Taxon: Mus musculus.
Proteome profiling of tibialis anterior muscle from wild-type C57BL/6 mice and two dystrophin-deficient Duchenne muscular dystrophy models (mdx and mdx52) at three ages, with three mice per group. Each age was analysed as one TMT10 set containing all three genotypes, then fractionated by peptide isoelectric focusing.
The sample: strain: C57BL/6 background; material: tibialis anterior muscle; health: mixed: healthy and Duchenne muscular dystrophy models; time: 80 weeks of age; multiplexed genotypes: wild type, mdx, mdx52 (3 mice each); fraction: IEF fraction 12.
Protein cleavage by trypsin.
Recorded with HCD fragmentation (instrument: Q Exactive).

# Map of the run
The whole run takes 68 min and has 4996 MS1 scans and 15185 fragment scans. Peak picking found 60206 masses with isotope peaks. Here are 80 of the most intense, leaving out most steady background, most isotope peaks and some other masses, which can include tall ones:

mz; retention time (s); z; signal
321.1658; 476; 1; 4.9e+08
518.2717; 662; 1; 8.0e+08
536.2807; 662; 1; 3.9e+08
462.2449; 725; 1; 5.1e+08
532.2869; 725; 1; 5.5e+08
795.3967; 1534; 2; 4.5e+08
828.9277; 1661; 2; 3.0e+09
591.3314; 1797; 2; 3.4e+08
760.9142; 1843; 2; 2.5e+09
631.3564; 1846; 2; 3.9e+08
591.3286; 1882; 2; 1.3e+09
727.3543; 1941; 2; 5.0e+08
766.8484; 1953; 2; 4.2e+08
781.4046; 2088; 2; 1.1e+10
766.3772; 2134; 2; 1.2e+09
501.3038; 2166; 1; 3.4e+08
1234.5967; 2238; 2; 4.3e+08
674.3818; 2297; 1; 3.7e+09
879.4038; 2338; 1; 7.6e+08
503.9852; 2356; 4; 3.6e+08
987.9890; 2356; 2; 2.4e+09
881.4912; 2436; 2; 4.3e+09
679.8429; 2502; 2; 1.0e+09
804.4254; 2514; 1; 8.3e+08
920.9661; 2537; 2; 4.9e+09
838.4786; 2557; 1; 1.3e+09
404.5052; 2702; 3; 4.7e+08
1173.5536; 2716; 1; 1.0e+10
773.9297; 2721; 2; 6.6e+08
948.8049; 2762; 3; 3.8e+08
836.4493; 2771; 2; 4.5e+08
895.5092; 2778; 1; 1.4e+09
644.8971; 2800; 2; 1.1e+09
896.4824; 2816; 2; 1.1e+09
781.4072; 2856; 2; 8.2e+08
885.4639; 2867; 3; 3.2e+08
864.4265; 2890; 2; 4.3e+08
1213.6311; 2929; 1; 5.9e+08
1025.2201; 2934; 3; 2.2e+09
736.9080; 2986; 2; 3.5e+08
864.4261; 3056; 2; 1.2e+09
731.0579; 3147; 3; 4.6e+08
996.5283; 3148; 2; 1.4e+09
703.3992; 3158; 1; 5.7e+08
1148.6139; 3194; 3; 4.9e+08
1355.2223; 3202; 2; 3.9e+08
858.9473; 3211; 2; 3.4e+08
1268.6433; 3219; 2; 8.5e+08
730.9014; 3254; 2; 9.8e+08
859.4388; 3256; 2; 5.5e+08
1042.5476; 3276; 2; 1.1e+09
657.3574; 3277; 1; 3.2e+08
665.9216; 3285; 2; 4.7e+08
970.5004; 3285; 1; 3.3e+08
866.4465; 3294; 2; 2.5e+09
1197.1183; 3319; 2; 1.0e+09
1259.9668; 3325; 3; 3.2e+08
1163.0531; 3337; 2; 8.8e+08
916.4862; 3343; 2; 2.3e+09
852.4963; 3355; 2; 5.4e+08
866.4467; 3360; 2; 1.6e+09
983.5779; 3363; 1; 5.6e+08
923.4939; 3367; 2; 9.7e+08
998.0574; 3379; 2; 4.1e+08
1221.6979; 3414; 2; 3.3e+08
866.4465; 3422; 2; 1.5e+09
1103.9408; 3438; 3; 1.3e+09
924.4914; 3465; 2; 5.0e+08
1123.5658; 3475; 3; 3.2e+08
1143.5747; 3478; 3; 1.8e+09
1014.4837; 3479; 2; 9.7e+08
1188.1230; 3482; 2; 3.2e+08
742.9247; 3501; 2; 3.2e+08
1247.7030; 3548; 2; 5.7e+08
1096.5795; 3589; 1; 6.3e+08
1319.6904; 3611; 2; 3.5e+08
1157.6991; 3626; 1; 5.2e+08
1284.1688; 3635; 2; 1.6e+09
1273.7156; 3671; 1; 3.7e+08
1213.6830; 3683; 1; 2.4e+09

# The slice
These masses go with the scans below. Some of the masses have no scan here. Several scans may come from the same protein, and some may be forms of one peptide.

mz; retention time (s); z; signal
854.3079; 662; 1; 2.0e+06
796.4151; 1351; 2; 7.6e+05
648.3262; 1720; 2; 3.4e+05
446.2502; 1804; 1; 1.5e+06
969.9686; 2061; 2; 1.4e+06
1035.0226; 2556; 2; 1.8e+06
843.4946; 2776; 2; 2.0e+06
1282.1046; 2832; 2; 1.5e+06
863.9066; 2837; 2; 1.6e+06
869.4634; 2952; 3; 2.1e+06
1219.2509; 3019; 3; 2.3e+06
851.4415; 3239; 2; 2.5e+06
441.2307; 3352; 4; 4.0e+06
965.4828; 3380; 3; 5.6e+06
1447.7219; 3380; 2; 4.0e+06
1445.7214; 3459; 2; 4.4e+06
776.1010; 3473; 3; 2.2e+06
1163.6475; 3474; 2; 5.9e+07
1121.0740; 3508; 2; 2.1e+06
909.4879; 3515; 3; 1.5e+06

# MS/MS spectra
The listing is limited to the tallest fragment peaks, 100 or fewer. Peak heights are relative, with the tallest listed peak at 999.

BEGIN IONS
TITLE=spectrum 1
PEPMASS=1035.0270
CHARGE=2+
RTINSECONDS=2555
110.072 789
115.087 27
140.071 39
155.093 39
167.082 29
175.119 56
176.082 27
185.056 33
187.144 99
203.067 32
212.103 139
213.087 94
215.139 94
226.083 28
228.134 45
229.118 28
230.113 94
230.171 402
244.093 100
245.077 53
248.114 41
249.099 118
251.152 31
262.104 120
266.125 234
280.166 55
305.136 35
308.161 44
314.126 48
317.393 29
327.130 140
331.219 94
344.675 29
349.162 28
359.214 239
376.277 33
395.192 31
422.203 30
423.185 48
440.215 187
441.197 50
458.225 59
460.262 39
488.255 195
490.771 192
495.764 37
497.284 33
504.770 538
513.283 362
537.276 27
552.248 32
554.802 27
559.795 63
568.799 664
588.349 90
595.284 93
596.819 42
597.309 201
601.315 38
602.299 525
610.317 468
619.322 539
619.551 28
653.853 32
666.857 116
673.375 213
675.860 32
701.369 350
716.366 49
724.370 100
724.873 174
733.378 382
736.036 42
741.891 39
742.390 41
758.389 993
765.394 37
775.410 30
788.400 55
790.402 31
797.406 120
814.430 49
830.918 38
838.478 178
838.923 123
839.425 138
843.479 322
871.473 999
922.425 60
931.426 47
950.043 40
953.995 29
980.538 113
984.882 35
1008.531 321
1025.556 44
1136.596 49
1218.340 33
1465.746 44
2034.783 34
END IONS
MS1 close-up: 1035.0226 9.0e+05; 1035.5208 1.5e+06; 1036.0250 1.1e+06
Rank 1: [+229.1629]-EENVGLHQTLDQTLNE, probability 99%
Explained peaks: immonium H at 110.072, int TL-CO at 187.144, int QT-H2O at 212.103, int TL at 215.139, int LN at 228.134, int LD at 229.118, int QT at 230.113, intact tag at 230.171, y2-H2O at 244.093, y2-NH3 at 245.077, int LH at 251.152, y2 at 262.104, int HQ at 266.125, a1 at 331.219, b1 at 359.214, y4-H2O at 458.225, a2 at 460.262, b2 at 488.255, b8-H2O(2+) at 559.795, b8(2+) at 568.799, b3 at 602.299, b9-H2O(2+) at 610.317, b9(2+) at 619.322, b10-H2O(2+) at 666.857, a4 at 673.375, b10(2+) at 675.860, b4 at 701.369, b11-H2O(2+) at 724.370, b11-H2O(2+) 13C at 724.873, b11(2+) at 733.378, b5 at 758.389, b12-H2O(2+) at 788.400, b12(2+) at 797.406, b13-H2O(2+) at 838.923, b13-NH3(2+) at 839.425, a6 at 843.479, b6 at 871.473, a7 at 980.538, b7 at 1008.531, b8 at 1136.596, b11 at 1465.746

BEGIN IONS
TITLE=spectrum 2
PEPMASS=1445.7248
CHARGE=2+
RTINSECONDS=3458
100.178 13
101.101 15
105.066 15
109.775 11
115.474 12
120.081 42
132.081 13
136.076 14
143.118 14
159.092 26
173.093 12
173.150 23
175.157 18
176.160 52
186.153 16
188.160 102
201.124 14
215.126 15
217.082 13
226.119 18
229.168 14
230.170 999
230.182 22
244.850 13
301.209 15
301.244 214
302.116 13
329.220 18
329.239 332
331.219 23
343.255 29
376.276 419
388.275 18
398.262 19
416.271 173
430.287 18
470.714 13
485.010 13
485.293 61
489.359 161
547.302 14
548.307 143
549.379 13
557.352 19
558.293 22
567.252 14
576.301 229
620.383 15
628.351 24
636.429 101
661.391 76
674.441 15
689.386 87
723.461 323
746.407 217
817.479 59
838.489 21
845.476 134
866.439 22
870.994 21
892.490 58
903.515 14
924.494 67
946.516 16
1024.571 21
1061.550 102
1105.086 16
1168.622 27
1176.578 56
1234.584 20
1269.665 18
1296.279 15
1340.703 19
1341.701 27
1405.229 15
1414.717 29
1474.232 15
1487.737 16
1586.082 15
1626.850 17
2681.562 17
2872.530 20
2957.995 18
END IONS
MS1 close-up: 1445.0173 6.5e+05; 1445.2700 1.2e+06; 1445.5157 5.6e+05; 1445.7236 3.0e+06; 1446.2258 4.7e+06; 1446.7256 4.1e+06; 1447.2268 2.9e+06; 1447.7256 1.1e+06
Rank 1: [+229.1629]-VSC[+57.0215]LGVTDDGM[+15.9949]AVATGSWDSFLK[+229.1629], probability 99%
Explained peaks: immonium F at 120.081, immonium W at 159.092, int AT at 173.093, int VT at 201.124, int TD at 217.082, intact tag at 230.170, a1 at 301.244, int WD at 302.116, b1 at 329.239, y1 at 376.276, a2 at 388.275, b2-H2O at 398.262, b2 at 416.271, y2 at 489.359, a3 at 548.307, b3-H2O at 558.293, b3 at 576.301, y3 at 636.429, a4 at 661.391, b4 at 689.386, y4 at 723.461, b5 at 746.407, a6 at 817.479, y5 at 838.489, b6 at 845.476, b7 at 946.516, y6 at 1024.571, b8 at 1061.550, y8 at 1168.622, b9 at 1176.578, y9 at 1269.665, y10 at 1340.703, y10 13C at 1341.701

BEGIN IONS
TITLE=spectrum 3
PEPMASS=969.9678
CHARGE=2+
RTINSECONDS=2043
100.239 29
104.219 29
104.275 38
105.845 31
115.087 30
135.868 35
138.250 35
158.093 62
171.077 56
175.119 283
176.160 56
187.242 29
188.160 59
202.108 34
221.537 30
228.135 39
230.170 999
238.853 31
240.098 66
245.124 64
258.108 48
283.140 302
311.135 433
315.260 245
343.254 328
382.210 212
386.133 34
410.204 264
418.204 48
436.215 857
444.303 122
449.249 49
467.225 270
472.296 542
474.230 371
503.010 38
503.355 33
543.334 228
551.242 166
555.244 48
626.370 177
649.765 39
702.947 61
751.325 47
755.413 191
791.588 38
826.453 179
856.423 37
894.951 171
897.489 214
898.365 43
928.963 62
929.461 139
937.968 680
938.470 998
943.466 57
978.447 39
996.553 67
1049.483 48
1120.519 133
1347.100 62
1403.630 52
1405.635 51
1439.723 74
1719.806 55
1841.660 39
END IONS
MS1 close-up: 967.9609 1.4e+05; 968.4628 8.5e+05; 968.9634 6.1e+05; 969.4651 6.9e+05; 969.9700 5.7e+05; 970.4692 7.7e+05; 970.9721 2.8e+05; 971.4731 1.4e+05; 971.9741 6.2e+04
Rank 1: [+229.1629]-LEAM[+15.9949]EAAVQAEDSSSR, probability 99%
Explained peaks: y1-NH3 at 158.093, y1 at 175.119, intact tag at 230.170, y2-NH3 at 245.124, a1 at 315.260, b1 at 343.254, y4-H2O at 418.204, y4 at 436.215, a2 at 444.303, b2 at 472.296, b3 at 543.334, y5 at 551.242, b4-CH4SO at 626.370, y7 at 751.325, b5-CH4SO at 755.413, b6-CH4SO at 826.453, b7-CH4SO at 897.489, prec-CH4SO(2+) at 937.968, prec-CH4SO(2+) 13C at 938.470, b7-H2O at 943.466, y9 at 978.447, b8-CH4SO at 996.553, y10 at 1049.483, y11 at 1120.519, b12-CH4SO at 1439.723

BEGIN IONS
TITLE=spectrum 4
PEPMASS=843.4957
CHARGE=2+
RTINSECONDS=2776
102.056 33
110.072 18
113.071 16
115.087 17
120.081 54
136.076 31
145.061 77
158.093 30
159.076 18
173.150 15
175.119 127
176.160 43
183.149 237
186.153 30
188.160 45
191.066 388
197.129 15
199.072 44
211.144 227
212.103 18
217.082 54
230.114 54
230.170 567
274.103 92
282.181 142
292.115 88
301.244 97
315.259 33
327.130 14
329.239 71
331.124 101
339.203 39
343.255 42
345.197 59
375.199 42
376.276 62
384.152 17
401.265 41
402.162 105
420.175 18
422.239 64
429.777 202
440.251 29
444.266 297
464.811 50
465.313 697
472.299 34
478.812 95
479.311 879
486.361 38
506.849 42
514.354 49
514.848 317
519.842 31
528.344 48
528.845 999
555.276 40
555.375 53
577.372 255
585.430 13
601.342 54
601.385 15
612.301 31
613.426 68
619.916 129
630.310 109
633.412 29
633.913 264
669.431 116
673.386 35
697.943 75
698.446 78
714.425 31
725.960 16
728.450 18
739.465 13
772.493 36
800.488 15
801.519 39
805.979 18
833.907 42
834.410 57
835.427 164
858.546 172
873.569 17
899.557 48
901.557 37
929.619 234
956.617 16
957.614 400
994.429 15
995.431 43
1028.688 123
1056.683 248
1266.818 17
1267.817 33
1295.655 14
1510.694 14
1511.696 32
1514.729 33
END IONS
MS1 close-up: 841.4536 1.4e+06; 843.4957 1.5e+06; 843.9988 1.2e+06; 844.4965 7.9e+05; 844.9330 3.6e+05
Rank 1: [+229.1629]-VDK[+229.1629]GVVPLAGTDG, probability 99%
Explained peaks: y2 at 191.066, int AGT-H2O at 212.103, int AGT at 230.114, intact tag at 230.170, y3-H2O at 274.103, int PLA at 282.181, y3 at 292.115, a1 at 301.244, b1 at 329.239, y4-H2O at 331.124, int PLAG at 339.203, y5-H2O at 402.162, y5 at 420.175, int PLAGT at 440.251, b2 at 444.266, int K[+229.1629]GV at 514.354, b6-H2O(2+) at 519.842, b6(2+) at 528.845, int PLAGTD at 555.276, b7(2+) at 577.372, y7-H2O at 612.301, int K[+229.1629]GVV at 613.426, y7 at 630.310, b8(2+) at 633.913, b9(2+) at 669.431, b10(2+) at 697.943, b10(2+) 13C at 698.446, b11-H2O(2+) at 739.465, b3 at 801.519, b12(2+) at 805.979, b4 at 858.546, a5 at 929.619, b5 at 957.614, a6 at 1028.688, b6 at 1056.683, b8 at 1266.818

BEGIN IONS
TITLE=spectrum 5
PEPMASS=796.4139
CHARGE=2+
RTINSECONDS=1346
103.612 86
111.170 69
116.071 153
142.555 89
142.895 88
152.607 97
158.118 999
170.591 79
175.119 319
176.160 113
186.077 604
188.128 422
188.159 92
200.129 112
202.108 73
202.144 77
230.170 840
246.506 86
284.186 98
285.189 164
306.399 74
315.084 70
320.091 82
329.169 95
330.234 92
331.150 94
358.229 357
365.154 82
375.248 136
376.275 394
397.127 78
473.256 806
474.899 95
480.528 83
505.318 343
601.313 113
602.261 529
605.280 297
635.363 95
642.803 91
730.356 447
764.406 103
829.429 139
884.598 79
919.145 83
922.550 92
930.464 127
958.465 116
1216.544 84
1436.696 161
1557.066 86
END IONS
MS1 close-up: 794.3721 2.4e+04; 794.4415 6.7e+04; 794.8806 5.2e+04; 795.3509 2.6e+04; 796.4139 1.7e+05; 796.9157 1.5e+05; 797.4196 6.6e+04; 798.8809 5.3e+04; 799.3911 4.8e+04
Rank 1: [+229.1629]-QDQEVEEEK[+229.1629], probability 99%
Explained peaks: intact tag at 230.170, a1 at 330.234, b1 at 358.229, y1 at 376.275, b2 at 473.256, y2 at 505.318, b3 at 601.313, b4 at 730.356, b5 at 829.429, b6 at 958.465, b8 at 1216.544

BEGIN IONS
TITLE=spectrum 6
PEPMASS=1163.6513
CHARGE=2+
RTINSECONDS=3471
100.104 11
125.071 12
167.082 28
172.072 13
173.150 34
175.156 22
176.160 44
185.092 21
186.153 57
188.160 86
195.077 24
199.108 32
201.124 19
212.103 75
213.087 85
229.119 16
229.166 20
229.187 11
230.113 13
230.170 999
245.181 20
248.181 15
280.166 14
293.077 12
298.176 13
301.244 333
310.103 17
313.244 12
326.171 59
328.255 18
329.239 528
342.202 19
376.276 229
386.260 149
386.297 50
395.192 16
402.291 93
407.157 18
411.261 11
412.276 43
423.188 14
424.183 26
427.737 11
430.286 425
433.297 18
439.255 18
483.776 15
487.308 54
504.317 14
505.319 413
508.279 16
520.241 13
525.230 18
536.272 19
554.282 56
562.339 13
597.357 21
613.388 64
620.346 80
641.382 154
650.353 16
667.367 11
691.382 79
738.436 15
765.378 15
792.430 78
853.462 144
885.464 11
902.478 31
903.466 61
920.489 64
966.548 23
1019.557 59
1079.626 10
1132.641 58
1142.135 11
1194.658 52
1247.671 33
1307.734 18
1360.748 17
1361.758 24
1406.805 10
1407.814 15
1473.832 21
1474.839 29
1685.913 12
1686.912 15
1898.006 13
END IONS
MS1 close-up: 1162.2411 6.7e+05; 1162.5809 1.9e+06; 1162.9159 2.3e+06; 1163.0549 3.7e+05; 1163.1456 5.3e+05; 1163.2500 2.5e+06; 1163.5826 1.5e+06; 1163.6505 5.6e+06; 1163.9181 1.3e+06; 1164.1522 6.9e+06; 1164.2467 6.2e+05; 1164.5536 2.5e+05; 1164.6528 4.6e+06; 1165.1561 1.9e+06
Rank 1: [+229.1629]-VTPNPDLLDLVQTADEK[+229.1629], probability 99%
Explained peaks: int PD-CO at 185.092, int TP at 199.108, int DL-CO at 201.124, int PN at 212.103, int PD at 213.087, int DL at 229.119, int QT at 230.113, intact tag at 230.170, a1 at 301.244, int PDL at 326.171, b1 at 329.239, int DLL at 342.202, y1 at 376.276, a2 at 402.291, b2-H2O at 412.276, int PNPD at 424.183, b2 at 430.286, int PDLL at 439.255, y2-H2O at 487.308, y2 at 505.319, int PDLLD at 554.282, a4 at 613.388, y3 at 620.346, b4 at 641.382, int PNPDLL at 650.353, int PDLLDL at 667.367, y4 at 691.382, b5 at 738.436, y5 at 792.430, b6 at 853.462, y6-H2O at 902.478, y6-NH3 at 903.466, y6 at 920.489, b7 at 966.548, y7 at 1019.557, b8 at 1079.626, y8 at 1132.641, b9 at 1194.658, y9 at 1247.671, b10 at 1307.734, y10 at 1360.748, y10 13C at 1361.758, b11 at 1406.805, b11 13C at 1407.814, y11 at 1473.832, y11 13C at 1474.839, y13 at 1685.913, y13 13C at 1686.912

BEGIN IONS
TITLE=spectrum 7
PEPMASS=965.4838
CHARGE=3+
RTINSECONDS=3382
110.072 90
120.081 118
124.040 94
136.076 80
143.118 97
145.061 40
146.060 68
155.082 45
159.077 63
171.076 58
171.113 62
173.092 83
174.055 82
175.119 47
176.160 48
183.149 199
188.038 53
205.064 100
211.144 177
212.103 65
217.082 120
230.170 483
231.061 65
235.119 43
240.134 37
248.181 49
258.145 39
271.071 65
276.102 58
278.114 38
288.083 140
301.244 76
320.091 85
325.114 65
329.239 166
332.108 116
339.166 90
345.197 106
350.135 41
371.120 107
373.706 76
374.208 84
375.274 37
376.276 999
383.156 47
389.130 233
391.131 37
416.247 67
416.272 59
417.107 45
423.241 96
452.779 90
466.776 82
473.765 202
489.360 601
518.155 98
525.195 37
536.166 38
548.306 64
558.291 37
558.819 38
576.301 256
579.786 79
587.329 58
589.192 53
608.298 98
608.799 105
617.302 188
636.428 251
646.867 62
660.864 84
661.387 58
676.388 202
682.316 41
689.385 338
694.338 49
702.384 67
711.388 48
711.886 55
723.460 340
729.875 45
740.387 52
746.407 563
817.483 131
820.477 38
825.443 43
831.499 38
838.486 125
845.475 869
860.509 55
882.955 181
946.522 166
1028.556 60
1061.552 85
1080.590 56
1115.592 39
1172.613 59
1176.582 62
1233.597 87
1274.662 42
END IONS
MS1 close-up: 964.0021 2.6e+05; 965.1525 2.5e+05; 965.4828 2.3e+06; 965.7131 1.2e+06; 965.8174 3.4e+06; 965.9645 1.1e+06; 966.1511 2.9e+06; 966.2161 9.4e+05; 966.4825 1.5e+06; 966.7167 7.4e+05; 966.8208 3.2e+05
Relative to scan 2, the neutral mass is about 3.99 Da heavier. The peaks in common include scan 2's b7, b8, b9, y1, y2, y3, y4 and y5. Moved by the same mass: that scan's y6 to 1028.556, y8 to 1172.613.
Rank 1: [+229.1629]-VSC[+57.0215]LGVTDDGM[+15.9949]AVATGSW[+3.9949]DSFLK[+229.1629], probability 90%
Explained peaks: immonium F at 120.081, int LG-CO at 143.118, int GS at 145.061, int AT-H2O at 155.082, int TG at 159.077, int LG at 171.113, int AT at 173.092, int GM[+15.9949] at 205.064, int TD at 217.082, intact tag at 230.170, int DD at 231.061, int GVT-H2O at 240.134, int GVT at 258.145, int GM[+15.9949]A at 276.102, int SW[+3.9949] at 278.114, int DDG at 288.083, a1 at 301.244, int DGM[+15.9949] at 320.091, b1 at 329.239, int TDD at 332.108, int DSF at 350.135, y1 at 376.276, int TDDG at 389.130, int DGM[+15.9949]A at 391.131, b2 at 416.272, y2 at 489.360, a3 at 548.306, b3 at 576.301, y3 at 636.428, a4 at 661.387, b4 at 689.385, y4 at 723.460, b5 at 746.407, a6 at 817.483, y5-H2O at 820.477, y5 at 838.486, b6 at 845.475, b7 at 946.522, y6 at 1028.556, b8 at 1061.552, y7 at 1115.592, y8 at 1172.613, b9 at 1176.582, b10 at 1233.597

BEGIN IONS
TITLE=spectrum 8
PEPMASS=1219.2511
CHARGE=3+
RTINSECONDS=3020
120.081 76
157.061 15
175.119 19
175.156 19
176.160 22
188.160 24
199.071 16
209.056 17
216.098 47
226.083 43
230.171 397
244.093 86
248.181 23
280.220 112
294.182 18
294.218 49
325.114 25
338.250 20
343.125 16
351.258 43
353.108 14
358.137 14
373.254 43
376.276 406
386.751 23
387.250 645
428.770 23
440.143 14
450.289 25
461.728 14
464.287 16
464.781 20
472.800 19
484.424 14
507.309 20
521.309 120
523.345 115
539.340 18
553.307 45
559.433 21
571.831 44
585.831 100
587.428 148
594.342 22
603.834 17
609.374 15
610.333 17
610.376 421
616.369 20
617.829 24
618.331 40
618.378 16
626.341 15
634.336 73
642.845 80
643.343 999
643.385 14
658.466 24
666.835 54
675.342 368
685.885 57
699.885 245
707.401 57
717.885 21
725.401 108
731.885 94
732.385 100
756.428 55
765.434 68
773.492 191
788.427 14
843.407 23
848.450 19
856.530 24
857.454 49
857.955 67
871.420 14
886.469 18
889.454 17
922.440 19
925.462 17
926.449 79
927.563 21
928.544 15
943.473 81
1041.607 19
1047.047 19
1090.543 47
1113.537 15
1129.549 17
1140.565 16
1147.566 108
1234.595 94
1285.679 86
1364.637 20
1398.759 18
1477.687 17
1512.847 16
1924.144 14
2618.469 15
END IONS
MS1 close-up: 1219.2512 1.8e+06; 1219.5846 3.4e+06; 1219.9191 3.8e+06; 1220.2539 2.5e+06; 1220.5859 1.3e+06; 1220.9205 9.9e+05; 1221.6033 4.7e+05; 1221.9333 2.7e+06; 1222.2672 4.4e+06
Rank 1: [+229.1629]-K[+229.1629]ADM[+15.9949]ANEDLLSDGTNENESGFW[+31.9898]DSFK[+229.1629], probability 90%
Explained peaks: immonium F at 120.081, int TN at 216.098, int NE-H2O at 226.083, intact tag at 230.171, int NE at 244.093, b1(2+) at 294.218, int NEN at 358.137, y1 at 376.276, b3(2+) at 387.250, y2 at 523.345, b6(2+) at 553.307, a1 at 559.433, b1 at 587.428, y3 at 610.376, b7(2+) at 617.829, b2 at 658.466, b8-NH3(2+) at 666.835, b8(2+) at 675.342, y4 at 725.401, b9(2+) at 731.885, b9(2+) 13C at 732.385, b3 at 773.492, b10(2+) at 788.427, b4-CH4SO at 856.530, b12(2+) at 889.454, y5-H2O at 925.462, y5-NH3 at 926.449, b5-CH4SO at 927.563, y5 at 943.473, b6-CH4SO at 1041.607, y6 at 1090.543, y7-H2O at 1129.549, y7 at 1147.566, y8 at 1234.595, b8-CH4SO at 1285.679, b9-CH4SO at 1398.759, y10 at 1477.687

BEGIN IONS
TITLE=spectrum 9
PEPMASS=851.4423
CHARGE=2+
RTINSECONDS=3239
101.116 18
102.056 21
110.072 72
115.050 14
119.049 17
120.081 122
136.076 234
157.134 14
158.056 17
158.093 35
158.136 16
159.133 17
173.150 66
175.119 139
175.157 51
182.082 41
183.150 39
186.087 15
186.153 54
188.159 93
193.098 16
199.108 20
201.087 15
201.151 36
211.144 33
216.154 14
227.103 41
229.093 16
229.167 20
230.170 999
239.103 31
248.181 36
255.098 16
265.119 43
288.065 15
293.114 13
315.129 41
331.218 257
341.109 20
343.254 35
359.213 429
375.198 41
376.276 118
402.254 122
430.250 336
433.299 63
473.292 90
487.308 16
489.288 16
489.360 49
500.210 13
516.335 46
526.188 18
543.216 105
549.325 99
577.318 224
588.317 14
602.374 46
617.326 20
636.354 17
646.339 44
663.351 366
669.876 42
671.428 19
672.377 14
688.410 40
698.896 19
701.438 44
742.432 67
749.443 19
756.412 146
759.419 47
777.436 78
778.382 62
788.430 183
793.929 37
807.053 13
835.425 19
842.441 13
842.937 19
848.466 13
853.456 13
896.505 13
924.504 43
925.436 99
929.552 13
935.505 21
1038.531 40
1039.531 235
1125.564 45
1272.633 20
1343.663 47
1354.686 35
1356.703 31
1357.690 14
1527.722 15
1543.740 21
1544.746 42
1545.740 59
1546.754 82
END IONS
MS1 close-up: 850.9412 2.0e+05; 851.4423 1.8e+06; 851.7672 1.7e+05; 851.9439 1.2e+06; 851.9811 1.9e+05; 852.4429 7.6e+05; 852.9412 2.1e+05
Rank 1: [+229.1629]-EAFSLFDK[+229.1629]DGD, probability 99%
Explained peaks: immonium E at 102.056, immonium F at 120.081, intact tag at 230.170, a1 at 331.218, b1 at 359.213, a2 at 402.254, b2 at 430.250, int DK[+229.1629] at 473.292, a3 at 549.325, b3 at 577.318, int DK[+229.1629]D at 588.317, b4-H2O at 646.339, y4 at 663.351, b8(2+) at 698.896, a5 at 749.443, b9(2+) at 756.412, b5-H2O at 759.419, b5 at 777.436, y5 at 778.382, prec-H2O(2+) at 842.441, prec-H2O(2+) 13C at 842.937, a6 at 896.505, b6 at 924.504, y7 at 1038.531, b7 at 1039.531, y8 at 1125.564, y9 at 1272.633, y10 at 1343.663

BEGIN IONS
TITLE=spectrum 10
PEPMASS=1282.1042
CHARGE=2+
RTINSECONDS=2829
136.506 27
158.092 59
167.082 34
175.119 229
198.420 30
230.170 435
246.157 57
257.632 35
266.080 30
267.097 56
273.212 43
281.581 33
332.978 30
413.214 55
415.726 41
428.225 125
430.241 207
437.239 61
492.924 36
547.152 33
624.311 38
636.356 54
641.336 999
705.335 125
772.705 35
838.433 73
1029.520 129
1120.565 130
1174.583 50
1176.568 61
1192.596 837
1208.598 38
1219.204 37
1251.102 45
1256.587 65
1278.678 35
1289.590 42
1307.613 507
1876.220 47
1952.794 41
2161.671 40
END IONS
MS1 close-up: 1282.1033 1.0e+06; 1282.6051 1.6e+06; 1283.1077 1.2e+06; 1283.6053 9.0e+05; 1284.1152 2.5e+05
Rank 1: [+229.1629]-SPWSNK[+100.0160]YDPPLEDGAM[+15.9949]PSAR, probability 40%
Explained peaks: y1-NH3 at 158.092, y1 at 175.119, intact tag at 230.170, y2 at 246.157, y4-NH3 at 413.214, y4 at 430.241, int PPLE at 437.239, y7-CH4SO at 641.336, y7 at 705.335, b6 at 1029.520, b7-H2O at 1174.583, y12-CH4SO at 1192.596, y12 at 1256.587, b8-H2O at 1289.590, b8 at 1307.613

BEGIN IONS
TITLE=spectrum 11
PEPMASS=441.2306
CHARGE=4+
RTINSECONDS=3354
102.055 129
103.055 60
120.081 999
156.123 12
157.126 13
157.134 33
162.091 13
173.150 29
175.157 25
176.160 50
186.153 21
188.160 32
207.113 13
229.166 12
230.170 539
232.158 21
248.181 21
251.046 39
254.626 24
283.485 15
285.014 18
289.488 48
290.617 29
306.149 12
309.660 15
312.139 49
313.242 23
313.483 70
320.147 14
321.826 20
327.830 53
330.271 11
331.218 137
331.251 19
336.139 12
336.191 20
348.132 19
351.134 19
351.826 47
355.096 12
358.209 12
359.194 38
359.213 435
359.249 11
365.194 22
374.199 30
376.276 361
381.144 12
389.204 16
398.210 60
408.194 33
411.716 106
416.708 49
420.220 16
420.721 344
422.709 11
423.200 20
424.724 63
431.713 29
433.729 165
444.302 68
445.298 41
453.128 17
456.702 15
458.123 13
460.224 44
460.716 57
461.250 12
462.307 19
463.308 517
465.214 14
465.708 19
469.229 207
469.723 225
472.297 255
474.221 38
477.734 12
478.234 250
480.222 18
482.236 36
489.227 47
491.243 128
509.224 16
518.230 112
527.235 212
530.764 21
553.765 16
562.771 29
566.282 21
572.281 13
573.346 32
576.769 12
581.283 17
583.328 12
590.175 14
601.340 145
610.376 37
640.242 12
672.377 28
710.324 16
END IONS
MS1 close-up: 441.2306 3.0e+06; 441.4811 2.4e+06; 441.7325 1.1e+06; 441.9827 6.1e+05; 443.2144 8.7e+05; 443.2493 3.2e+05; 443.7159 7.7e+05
Rank 1: no confident match

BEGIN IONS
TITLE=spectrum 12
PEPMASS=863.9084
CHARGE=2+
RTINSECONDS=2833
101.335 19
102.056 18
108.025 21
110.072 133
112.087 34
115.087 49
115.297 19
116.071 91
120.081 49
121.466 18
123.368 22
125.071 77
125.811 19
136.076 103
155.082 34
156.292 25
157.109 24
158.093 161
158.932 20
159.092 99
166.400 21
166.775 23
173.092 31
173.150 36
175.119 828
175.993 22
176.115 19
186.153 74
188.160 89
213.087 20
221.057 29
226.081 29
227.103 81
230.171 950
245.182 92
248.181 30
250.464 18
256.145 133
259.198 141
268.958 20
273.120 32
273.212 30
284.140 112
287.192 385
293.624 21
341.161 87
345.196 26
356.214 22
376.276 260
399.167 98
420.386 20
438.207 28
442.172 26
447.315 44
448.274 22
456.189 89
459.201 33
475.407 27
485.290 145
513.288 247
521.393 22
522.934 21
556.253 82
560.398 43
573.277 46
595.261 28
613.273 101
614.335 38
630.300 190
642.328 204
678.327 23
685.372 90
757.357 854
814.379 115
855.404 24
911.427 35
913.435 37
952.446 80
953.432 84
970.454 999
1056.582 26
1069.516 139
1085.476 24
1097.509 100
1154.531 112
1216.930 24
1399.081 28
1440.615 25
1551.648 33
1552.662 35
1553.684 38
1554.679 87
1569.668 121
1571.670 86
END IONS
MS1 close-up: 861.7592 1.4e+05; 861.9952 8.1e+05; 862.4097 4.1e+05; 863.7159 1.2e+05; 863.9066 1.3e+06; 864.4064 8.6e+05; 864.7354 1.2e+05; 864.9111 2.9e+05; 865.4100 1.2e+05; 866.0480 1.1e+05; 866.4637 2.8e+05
Rank 1: [+229.1629]-GPEEDGPWGPWDR, probability 99%
Explained peaks: immonium E at 102.056, immonium R-NH3 at 112.087, int GP at 155.082, y1-H2O at 157.109, y1-NH3 at 158.093, immonium W at 159.092, y1 at 175.119, int PE at 227.103, intact tag at 230.171, int PW-CO at 256.145, a1 at 259.198, y2-NH3 at 273.120, int PW at 284.140, b1 at 287.192, int GPW at 341.161, int PWD at 399.167, int DGPW at 456.189, y3-NH3 at 459.201, a3 at 485.290, b3 at 513.288, y4-NH3 at 556.253, y4 at 573.277, y5-NH3 at 613.273, a4 at 614.335, y5 at 630.300, b4 at 642.328, b5 at 757.357, b6 at 814.379, b7 at 911.427, y7 at 913.435, y8-H2O at 952.446, y8-NH3 at 953.432, y8 at 970.454, a8 at 1069.516, y9 at 1085.476, b8 at 1097.509, b9 at 1154.531, y12 at 1440.615

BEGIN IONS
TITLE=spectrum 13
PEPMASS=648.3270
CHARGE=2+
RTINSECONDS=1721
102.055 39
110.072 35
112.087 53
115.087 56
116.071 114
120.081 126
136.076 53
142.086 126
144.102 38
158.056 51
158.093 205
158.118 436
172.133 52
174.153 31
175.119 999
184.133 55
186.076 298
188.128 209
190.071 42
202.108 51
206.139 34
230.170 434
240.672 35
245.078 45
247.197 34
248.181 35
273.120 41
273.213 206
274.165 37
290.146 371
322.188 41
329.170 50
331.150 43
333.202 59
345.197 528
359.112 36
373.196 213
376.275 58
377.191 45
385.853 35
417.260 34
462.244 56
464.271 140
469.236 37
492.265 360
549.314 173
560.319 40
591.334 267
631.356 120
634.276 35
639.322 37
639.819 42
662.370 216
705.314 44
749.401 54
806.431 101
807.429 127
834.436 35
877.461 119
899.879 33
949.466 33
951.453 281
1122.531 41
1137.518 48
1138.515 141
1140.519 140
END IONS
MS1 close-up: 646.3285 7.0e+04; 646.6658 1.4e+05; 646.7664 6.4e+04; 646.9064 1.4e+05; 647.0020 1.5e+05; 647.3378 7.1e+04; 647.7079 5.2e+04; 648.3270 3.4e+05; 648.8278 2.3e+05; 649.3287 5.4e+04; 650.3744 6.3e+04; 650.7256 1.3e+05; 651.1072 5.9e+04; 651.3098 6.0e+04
Rank 1: [+229.1629]-DFVASGAEDR, probability 99%
Explained peaks: immonium E at 102.055, immonium R-NH3 at 112.087, immonium F at 120.081, y1-NH3 at 158.093, y1 at 175.119, intact tag at 230.170, int ED at 245.078, y2-NH3 at 273.120, y2 at 290.146, b1 at 345.197, a2 at 464.271, b2 at 492.265, b3 at 591.334, y6 at 634.276, prec-H2O(2+) at 639.322, prec-H2O(2+) 13C at 639.819, b4 at 662.370, y7 at 705.314, b5 at 749.401, b6 at 806.431, b7 at 877.461, y9 at 951.453

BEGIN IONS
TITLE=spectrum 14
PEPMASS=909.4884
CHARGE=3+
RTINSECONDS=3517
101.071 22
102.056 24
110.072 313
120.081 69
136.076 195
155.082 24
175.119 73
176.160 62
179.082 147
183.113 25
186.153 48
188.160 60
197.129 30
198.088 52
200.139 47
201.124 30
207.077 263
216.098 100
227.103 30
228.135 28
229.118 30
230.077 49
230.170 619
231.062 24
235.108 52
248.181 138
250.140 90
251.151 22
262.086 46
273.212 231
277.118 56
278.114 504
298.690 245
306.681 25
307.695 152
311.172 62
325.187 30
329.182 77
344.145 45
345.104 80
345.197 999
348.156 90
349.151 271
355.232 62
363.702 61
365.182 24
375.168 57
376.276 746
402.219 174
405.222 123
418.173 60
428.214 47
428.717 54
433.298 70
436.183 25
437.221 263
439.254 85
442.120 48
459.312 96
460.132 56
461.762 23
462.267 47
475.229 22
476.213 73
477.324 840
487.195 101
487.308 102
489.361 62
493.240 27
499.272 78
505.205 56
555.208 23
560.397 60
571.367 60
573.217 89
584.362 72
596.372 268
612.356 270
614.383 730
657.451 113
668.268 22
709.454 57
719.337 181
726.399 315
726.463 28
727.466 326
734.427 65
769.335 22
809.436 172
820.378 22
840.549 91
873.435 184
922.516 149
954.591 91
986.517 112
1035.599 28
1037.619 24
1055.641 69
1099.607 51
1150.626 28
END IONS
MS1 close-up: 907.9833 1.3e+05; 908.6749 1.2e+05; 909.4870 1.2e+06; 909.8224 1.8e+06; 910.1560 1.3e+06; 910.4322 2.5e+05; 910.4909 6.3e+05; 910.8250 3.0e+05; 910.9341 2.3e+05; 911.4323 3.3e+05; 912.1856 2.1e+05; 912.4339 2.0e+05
Rank 1: [+229.1629]-DGPLNM[+15.9949]ILDDGGDLTNLIHTK[+229.1629], probability 99%
Explained peaks: immonium H at 110.072, int GP at 155.082, int TN-H2O at 198.088, int LN-CO at 200.139, int LD-CO at 201.124, int TN at 216.098, int LN at 228.135, int LD at 229.118, int DGG at 230.077, intact tag at 230.170, int DD at 231.062, int IH at 251.151, int NM[+15.9949] at 262.086, y3-H2O(2+) at 298.690, y3(2+) at 307.695, int LTN-H2O at 311.172, int PLN at 325.187, int LTN at 329.182, int LDD at 344.145, int DDGG at 345.104, b1 at 345.197, y4-H2O(2+) at 355.232, int LNM[+15.9949] at 375.168, y1 at 376.276, b2 at 402.219, y2-H2O at 459.312, y2 at 477.324, b3 at 499.272, a4 at 584.362, y3-H2O at 596.372, b4 at 612.356, y3 at 614.383, y4-H2O at 709.454, b5 at 726.399, y4 at 727.466, b6-CH4SO at 809.436, y5 at 840.549, b6 at 873.435, b7-CH4SO at 922.516, y6 at 954.591, b7 at 986.517, b8-CH4SO at 1035.599, y7 at 1055.641, b8 at 1099.607, b9-CH4SO at 1150.626

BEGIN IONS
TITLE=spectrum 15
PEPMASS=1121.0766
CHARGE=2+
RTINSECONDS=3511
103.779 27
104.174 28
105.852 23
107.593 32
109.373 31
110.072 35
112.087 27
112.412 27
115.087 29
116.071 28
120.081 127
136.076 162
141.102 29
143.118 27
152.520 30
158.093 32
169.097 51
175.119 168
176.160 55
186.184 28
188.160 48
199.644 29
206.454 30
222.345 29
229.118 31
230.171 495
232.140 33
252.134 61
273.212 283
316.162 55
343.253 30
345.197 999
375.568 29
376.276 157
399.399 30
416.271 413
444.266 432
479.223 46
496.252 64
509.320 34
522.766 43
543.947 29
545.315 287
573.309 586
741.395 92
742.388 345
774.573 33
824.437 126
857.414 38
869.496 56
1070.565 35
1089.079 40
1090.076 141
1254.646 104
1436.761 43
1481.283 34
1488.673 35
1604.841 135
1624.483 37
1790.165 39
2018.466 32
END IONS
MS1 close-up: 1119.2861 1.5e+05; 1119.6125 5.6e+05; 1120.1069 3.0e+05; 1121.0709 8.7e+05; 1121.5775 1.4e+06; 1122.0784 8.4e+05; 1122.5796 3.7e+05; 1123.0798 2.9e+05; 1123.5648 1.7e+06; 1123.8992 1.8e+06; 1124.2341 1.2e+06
Rank 1: [+229.1629]-DVEPAM[+15.9949]VGQLVDFVYTGR, probability 99%
Explained peaks: immonium R-NH3 at 112.087, immonium F at 120.081, immonium Y at 136.076, int PA-CO at 141.102, y1-NH3 at 158.093, int PA at 169.097, y1 at 175.119, int VE at 229.118, intact tag at 230.171, y2 at 232.140, y3-NH3 at 316.162, b1 at 345.197, a2 at 416.271, b2 at 444.266, y4-NH3 at 479.223, y4 at 496.252, a3 at 545.315, b3 at 573.309, b5 at 741.395, y6 at 742.388, b6-CH4SO at 824.437, y7 at 857.414, prec-CH4SO(2+) at 1089.079, y11 at 1254.646, y13-CH4SO at 1436.761, y15-CH4SO at 1604.841

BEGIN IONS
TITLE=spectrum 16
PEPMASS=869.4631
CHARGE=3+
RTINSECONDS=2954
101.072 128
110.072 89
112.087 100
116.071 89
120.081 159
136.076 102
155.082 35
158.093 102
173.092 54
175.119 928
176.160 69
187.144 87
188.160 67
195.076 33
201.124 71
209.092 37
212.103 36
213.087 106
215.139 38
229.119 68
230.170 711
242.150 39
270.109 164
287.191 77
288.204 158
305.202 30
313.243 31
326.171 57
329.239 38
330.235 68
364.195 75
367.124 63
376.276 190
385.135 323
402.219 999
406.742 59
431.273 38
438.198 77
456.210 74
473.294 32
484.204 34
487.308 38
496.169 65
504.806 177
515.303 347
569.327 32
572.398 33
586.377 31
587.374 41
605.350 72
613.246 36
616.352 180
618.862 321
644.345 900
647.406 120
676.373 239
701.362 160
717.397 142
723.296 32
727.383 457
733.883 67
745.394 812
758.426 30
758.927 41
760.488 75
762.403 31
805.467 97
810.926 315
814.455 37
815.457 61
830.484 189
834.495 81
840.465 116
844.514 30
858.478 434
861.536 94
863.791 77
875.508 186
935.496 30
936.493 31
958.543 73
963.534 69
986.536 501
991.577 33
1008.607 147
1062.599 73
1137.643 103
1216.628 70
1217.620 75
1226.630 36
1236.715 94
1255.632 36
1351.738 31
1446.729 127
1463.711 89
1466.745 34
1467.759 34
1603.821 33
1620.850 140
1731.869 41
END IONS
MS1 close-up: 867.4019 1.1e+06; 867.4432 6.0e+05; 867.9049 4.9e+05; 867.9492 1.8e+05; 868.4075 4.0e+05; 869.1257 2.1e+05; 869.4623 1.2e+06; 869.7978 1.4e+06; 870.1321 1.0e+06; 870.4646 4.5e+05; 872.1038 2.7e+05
Rank 1: [+229.1629]-GDLETLQPGDDVEFTIK[+229.1629]DR, probability 99%
Explained peaks: immonium Q at 101.072, immonium R-NH3 at 112.087, immonium F at 120.081, int PG at 155.082, y1-NH3 at 158.093, y1 at 175.119, int TL-CO at 187.144, int DL-CO at 201.124, int TL at 215.139, int DL at 229.119, intact tag at 230.170, int LQ at 242.150, int PGD at 270.109, b1 at 287.191, int PGDD at 385.135, b2 at 402.219, y5(2+) at 431.273, int K[+229.1629]D at 473.294, int PGDDV at 484.204, a3 at 487.308, y6(2+) at 504.806, b3 at 515.303, y7(2+) at 569.327, int TIK[+229.1629] at 572.398, int IK[+229.1629]D at 586.377, int PGDDVE at 613.246, a4 at 616.352, y8(2+) at 618.862, b4 at 644.345, y3 at 647.406, y9(2+) at 676.373, a5 at 717.397, b5-H2O at 727.383, y10(2+) at 733.883, b5 at 745.394, y4 at 760.488, y11(2+) at 762.403, y12(2+) at 810.926, a6 at 830.484, b6-H2O at 840.465, y5-NH3 at 844.514, b6 at 858.478, y5 at 861.536, prec-NH3(3+) at 863.791, a7 at 958.543, b7 at 986.536, y6-NH3 at 991.577, y6 at 1008.607, y7 at 1137.643, b18(2+) at 1216.628, y8 at 1236.715, b10 at 1255.632, y9 at 1351.738, y12-NH3 at 1603.821, y12 at 1620.850, y13-NH3 at 1731.869

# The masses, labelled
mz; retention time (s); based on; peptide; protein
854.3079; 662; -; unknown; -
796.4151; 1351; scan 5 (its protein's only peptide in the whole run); [+229.1629]-QDQEVEEEK[+229.1629]; Tbcc (rests on one peptide)
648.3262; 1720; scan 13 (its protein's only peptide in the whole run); [+229.1629]-DFVASGAEDR; Fbxw5 (rests on one peptide)
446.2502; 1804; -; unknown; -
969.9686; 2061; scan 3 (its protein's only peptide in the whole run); [+229.1629]-LEAM[+15.9949]EAAVQAEDSSSR; Srpk3 (rests on one peptide)
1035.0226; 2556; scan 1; [+229.1629]-EENVGLHQTLDQTLNE; Tpm4
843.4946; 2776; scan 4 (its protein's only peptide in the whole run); [+229.1629]-VDK[+229.1629]GVVPLAGTDG; Aldoc (rests on one peptide)
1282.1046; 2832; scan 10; [+229.1629]-SPWSNK[+100.0160]YDPPLEDGAM[+15.9949]PSAR (only a guess); Capzb, if the peptide is right
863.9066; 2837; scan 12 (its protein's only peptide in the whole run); [+229.1629]-GPEEDGPWGPWDR; Speg (rests on one peptide)
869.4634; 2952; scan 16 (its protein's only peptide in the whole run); [+229.1629]-GDLETLQPGDDVEFTIK[+229.1629]DR; Csde1 (rests on one peptide)
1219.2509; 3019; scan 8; [+229.1629]-K[+229.1629]ADM[+15.9949]ANEDLLSDGTNENESGFW[+31.9898]DSFK[+229.1629]; Uggt1
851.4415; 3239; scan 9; [+229.1629]-EAFSLFDK[+229.1629]DGD; Calm1 (or a close relative)
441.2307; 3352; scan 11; unknown; -
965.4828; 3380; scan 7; [+229.1629]-VSC[+57.0215]LGVTDDGM[+15.9949]AVATGSW[+3.9949]DSFLK[+229.1629]; Gnb1 (or a close relative)
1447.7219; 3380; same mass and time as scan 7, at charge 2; [+229.1629]-VSC[+57.0215]LGVTDDGM[+15.9949]AVATGSW[+3.9949]DSFLK[+229.1629]; Gnb1 (or a close relative)
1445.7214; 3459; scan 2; [+229.1629]-VSC[+57.0215]LGVTDDGM[+15.9949]AVATGSWDSFLK[+229.1629]; Gnb1 (or a close relative)
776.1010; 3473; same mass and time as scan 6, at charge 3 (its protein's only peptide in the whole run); [+229.1629]-VTPNPDLLDLVQTADEK[+229.1629]; Synpo (rests on one peptide)
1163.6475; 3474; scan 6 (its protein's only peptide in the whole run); [+229.1629]-VTPNPDLLDLVQTADEK[+229.1629]; Synpo (rests on one peptide)
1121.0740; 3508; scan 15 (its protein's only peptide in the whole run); [+229.1629]-DVEPAM[+15.9949]VGQLVDFVYTGR; Klhl30 (rests on one peptide)
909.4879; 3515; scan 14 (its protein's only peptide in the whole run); [+229.1629]-DGPLNM[+15.9949]ILDDGGDLTNLIHTK[+229.1629]; Ahcy (rests on one peptide)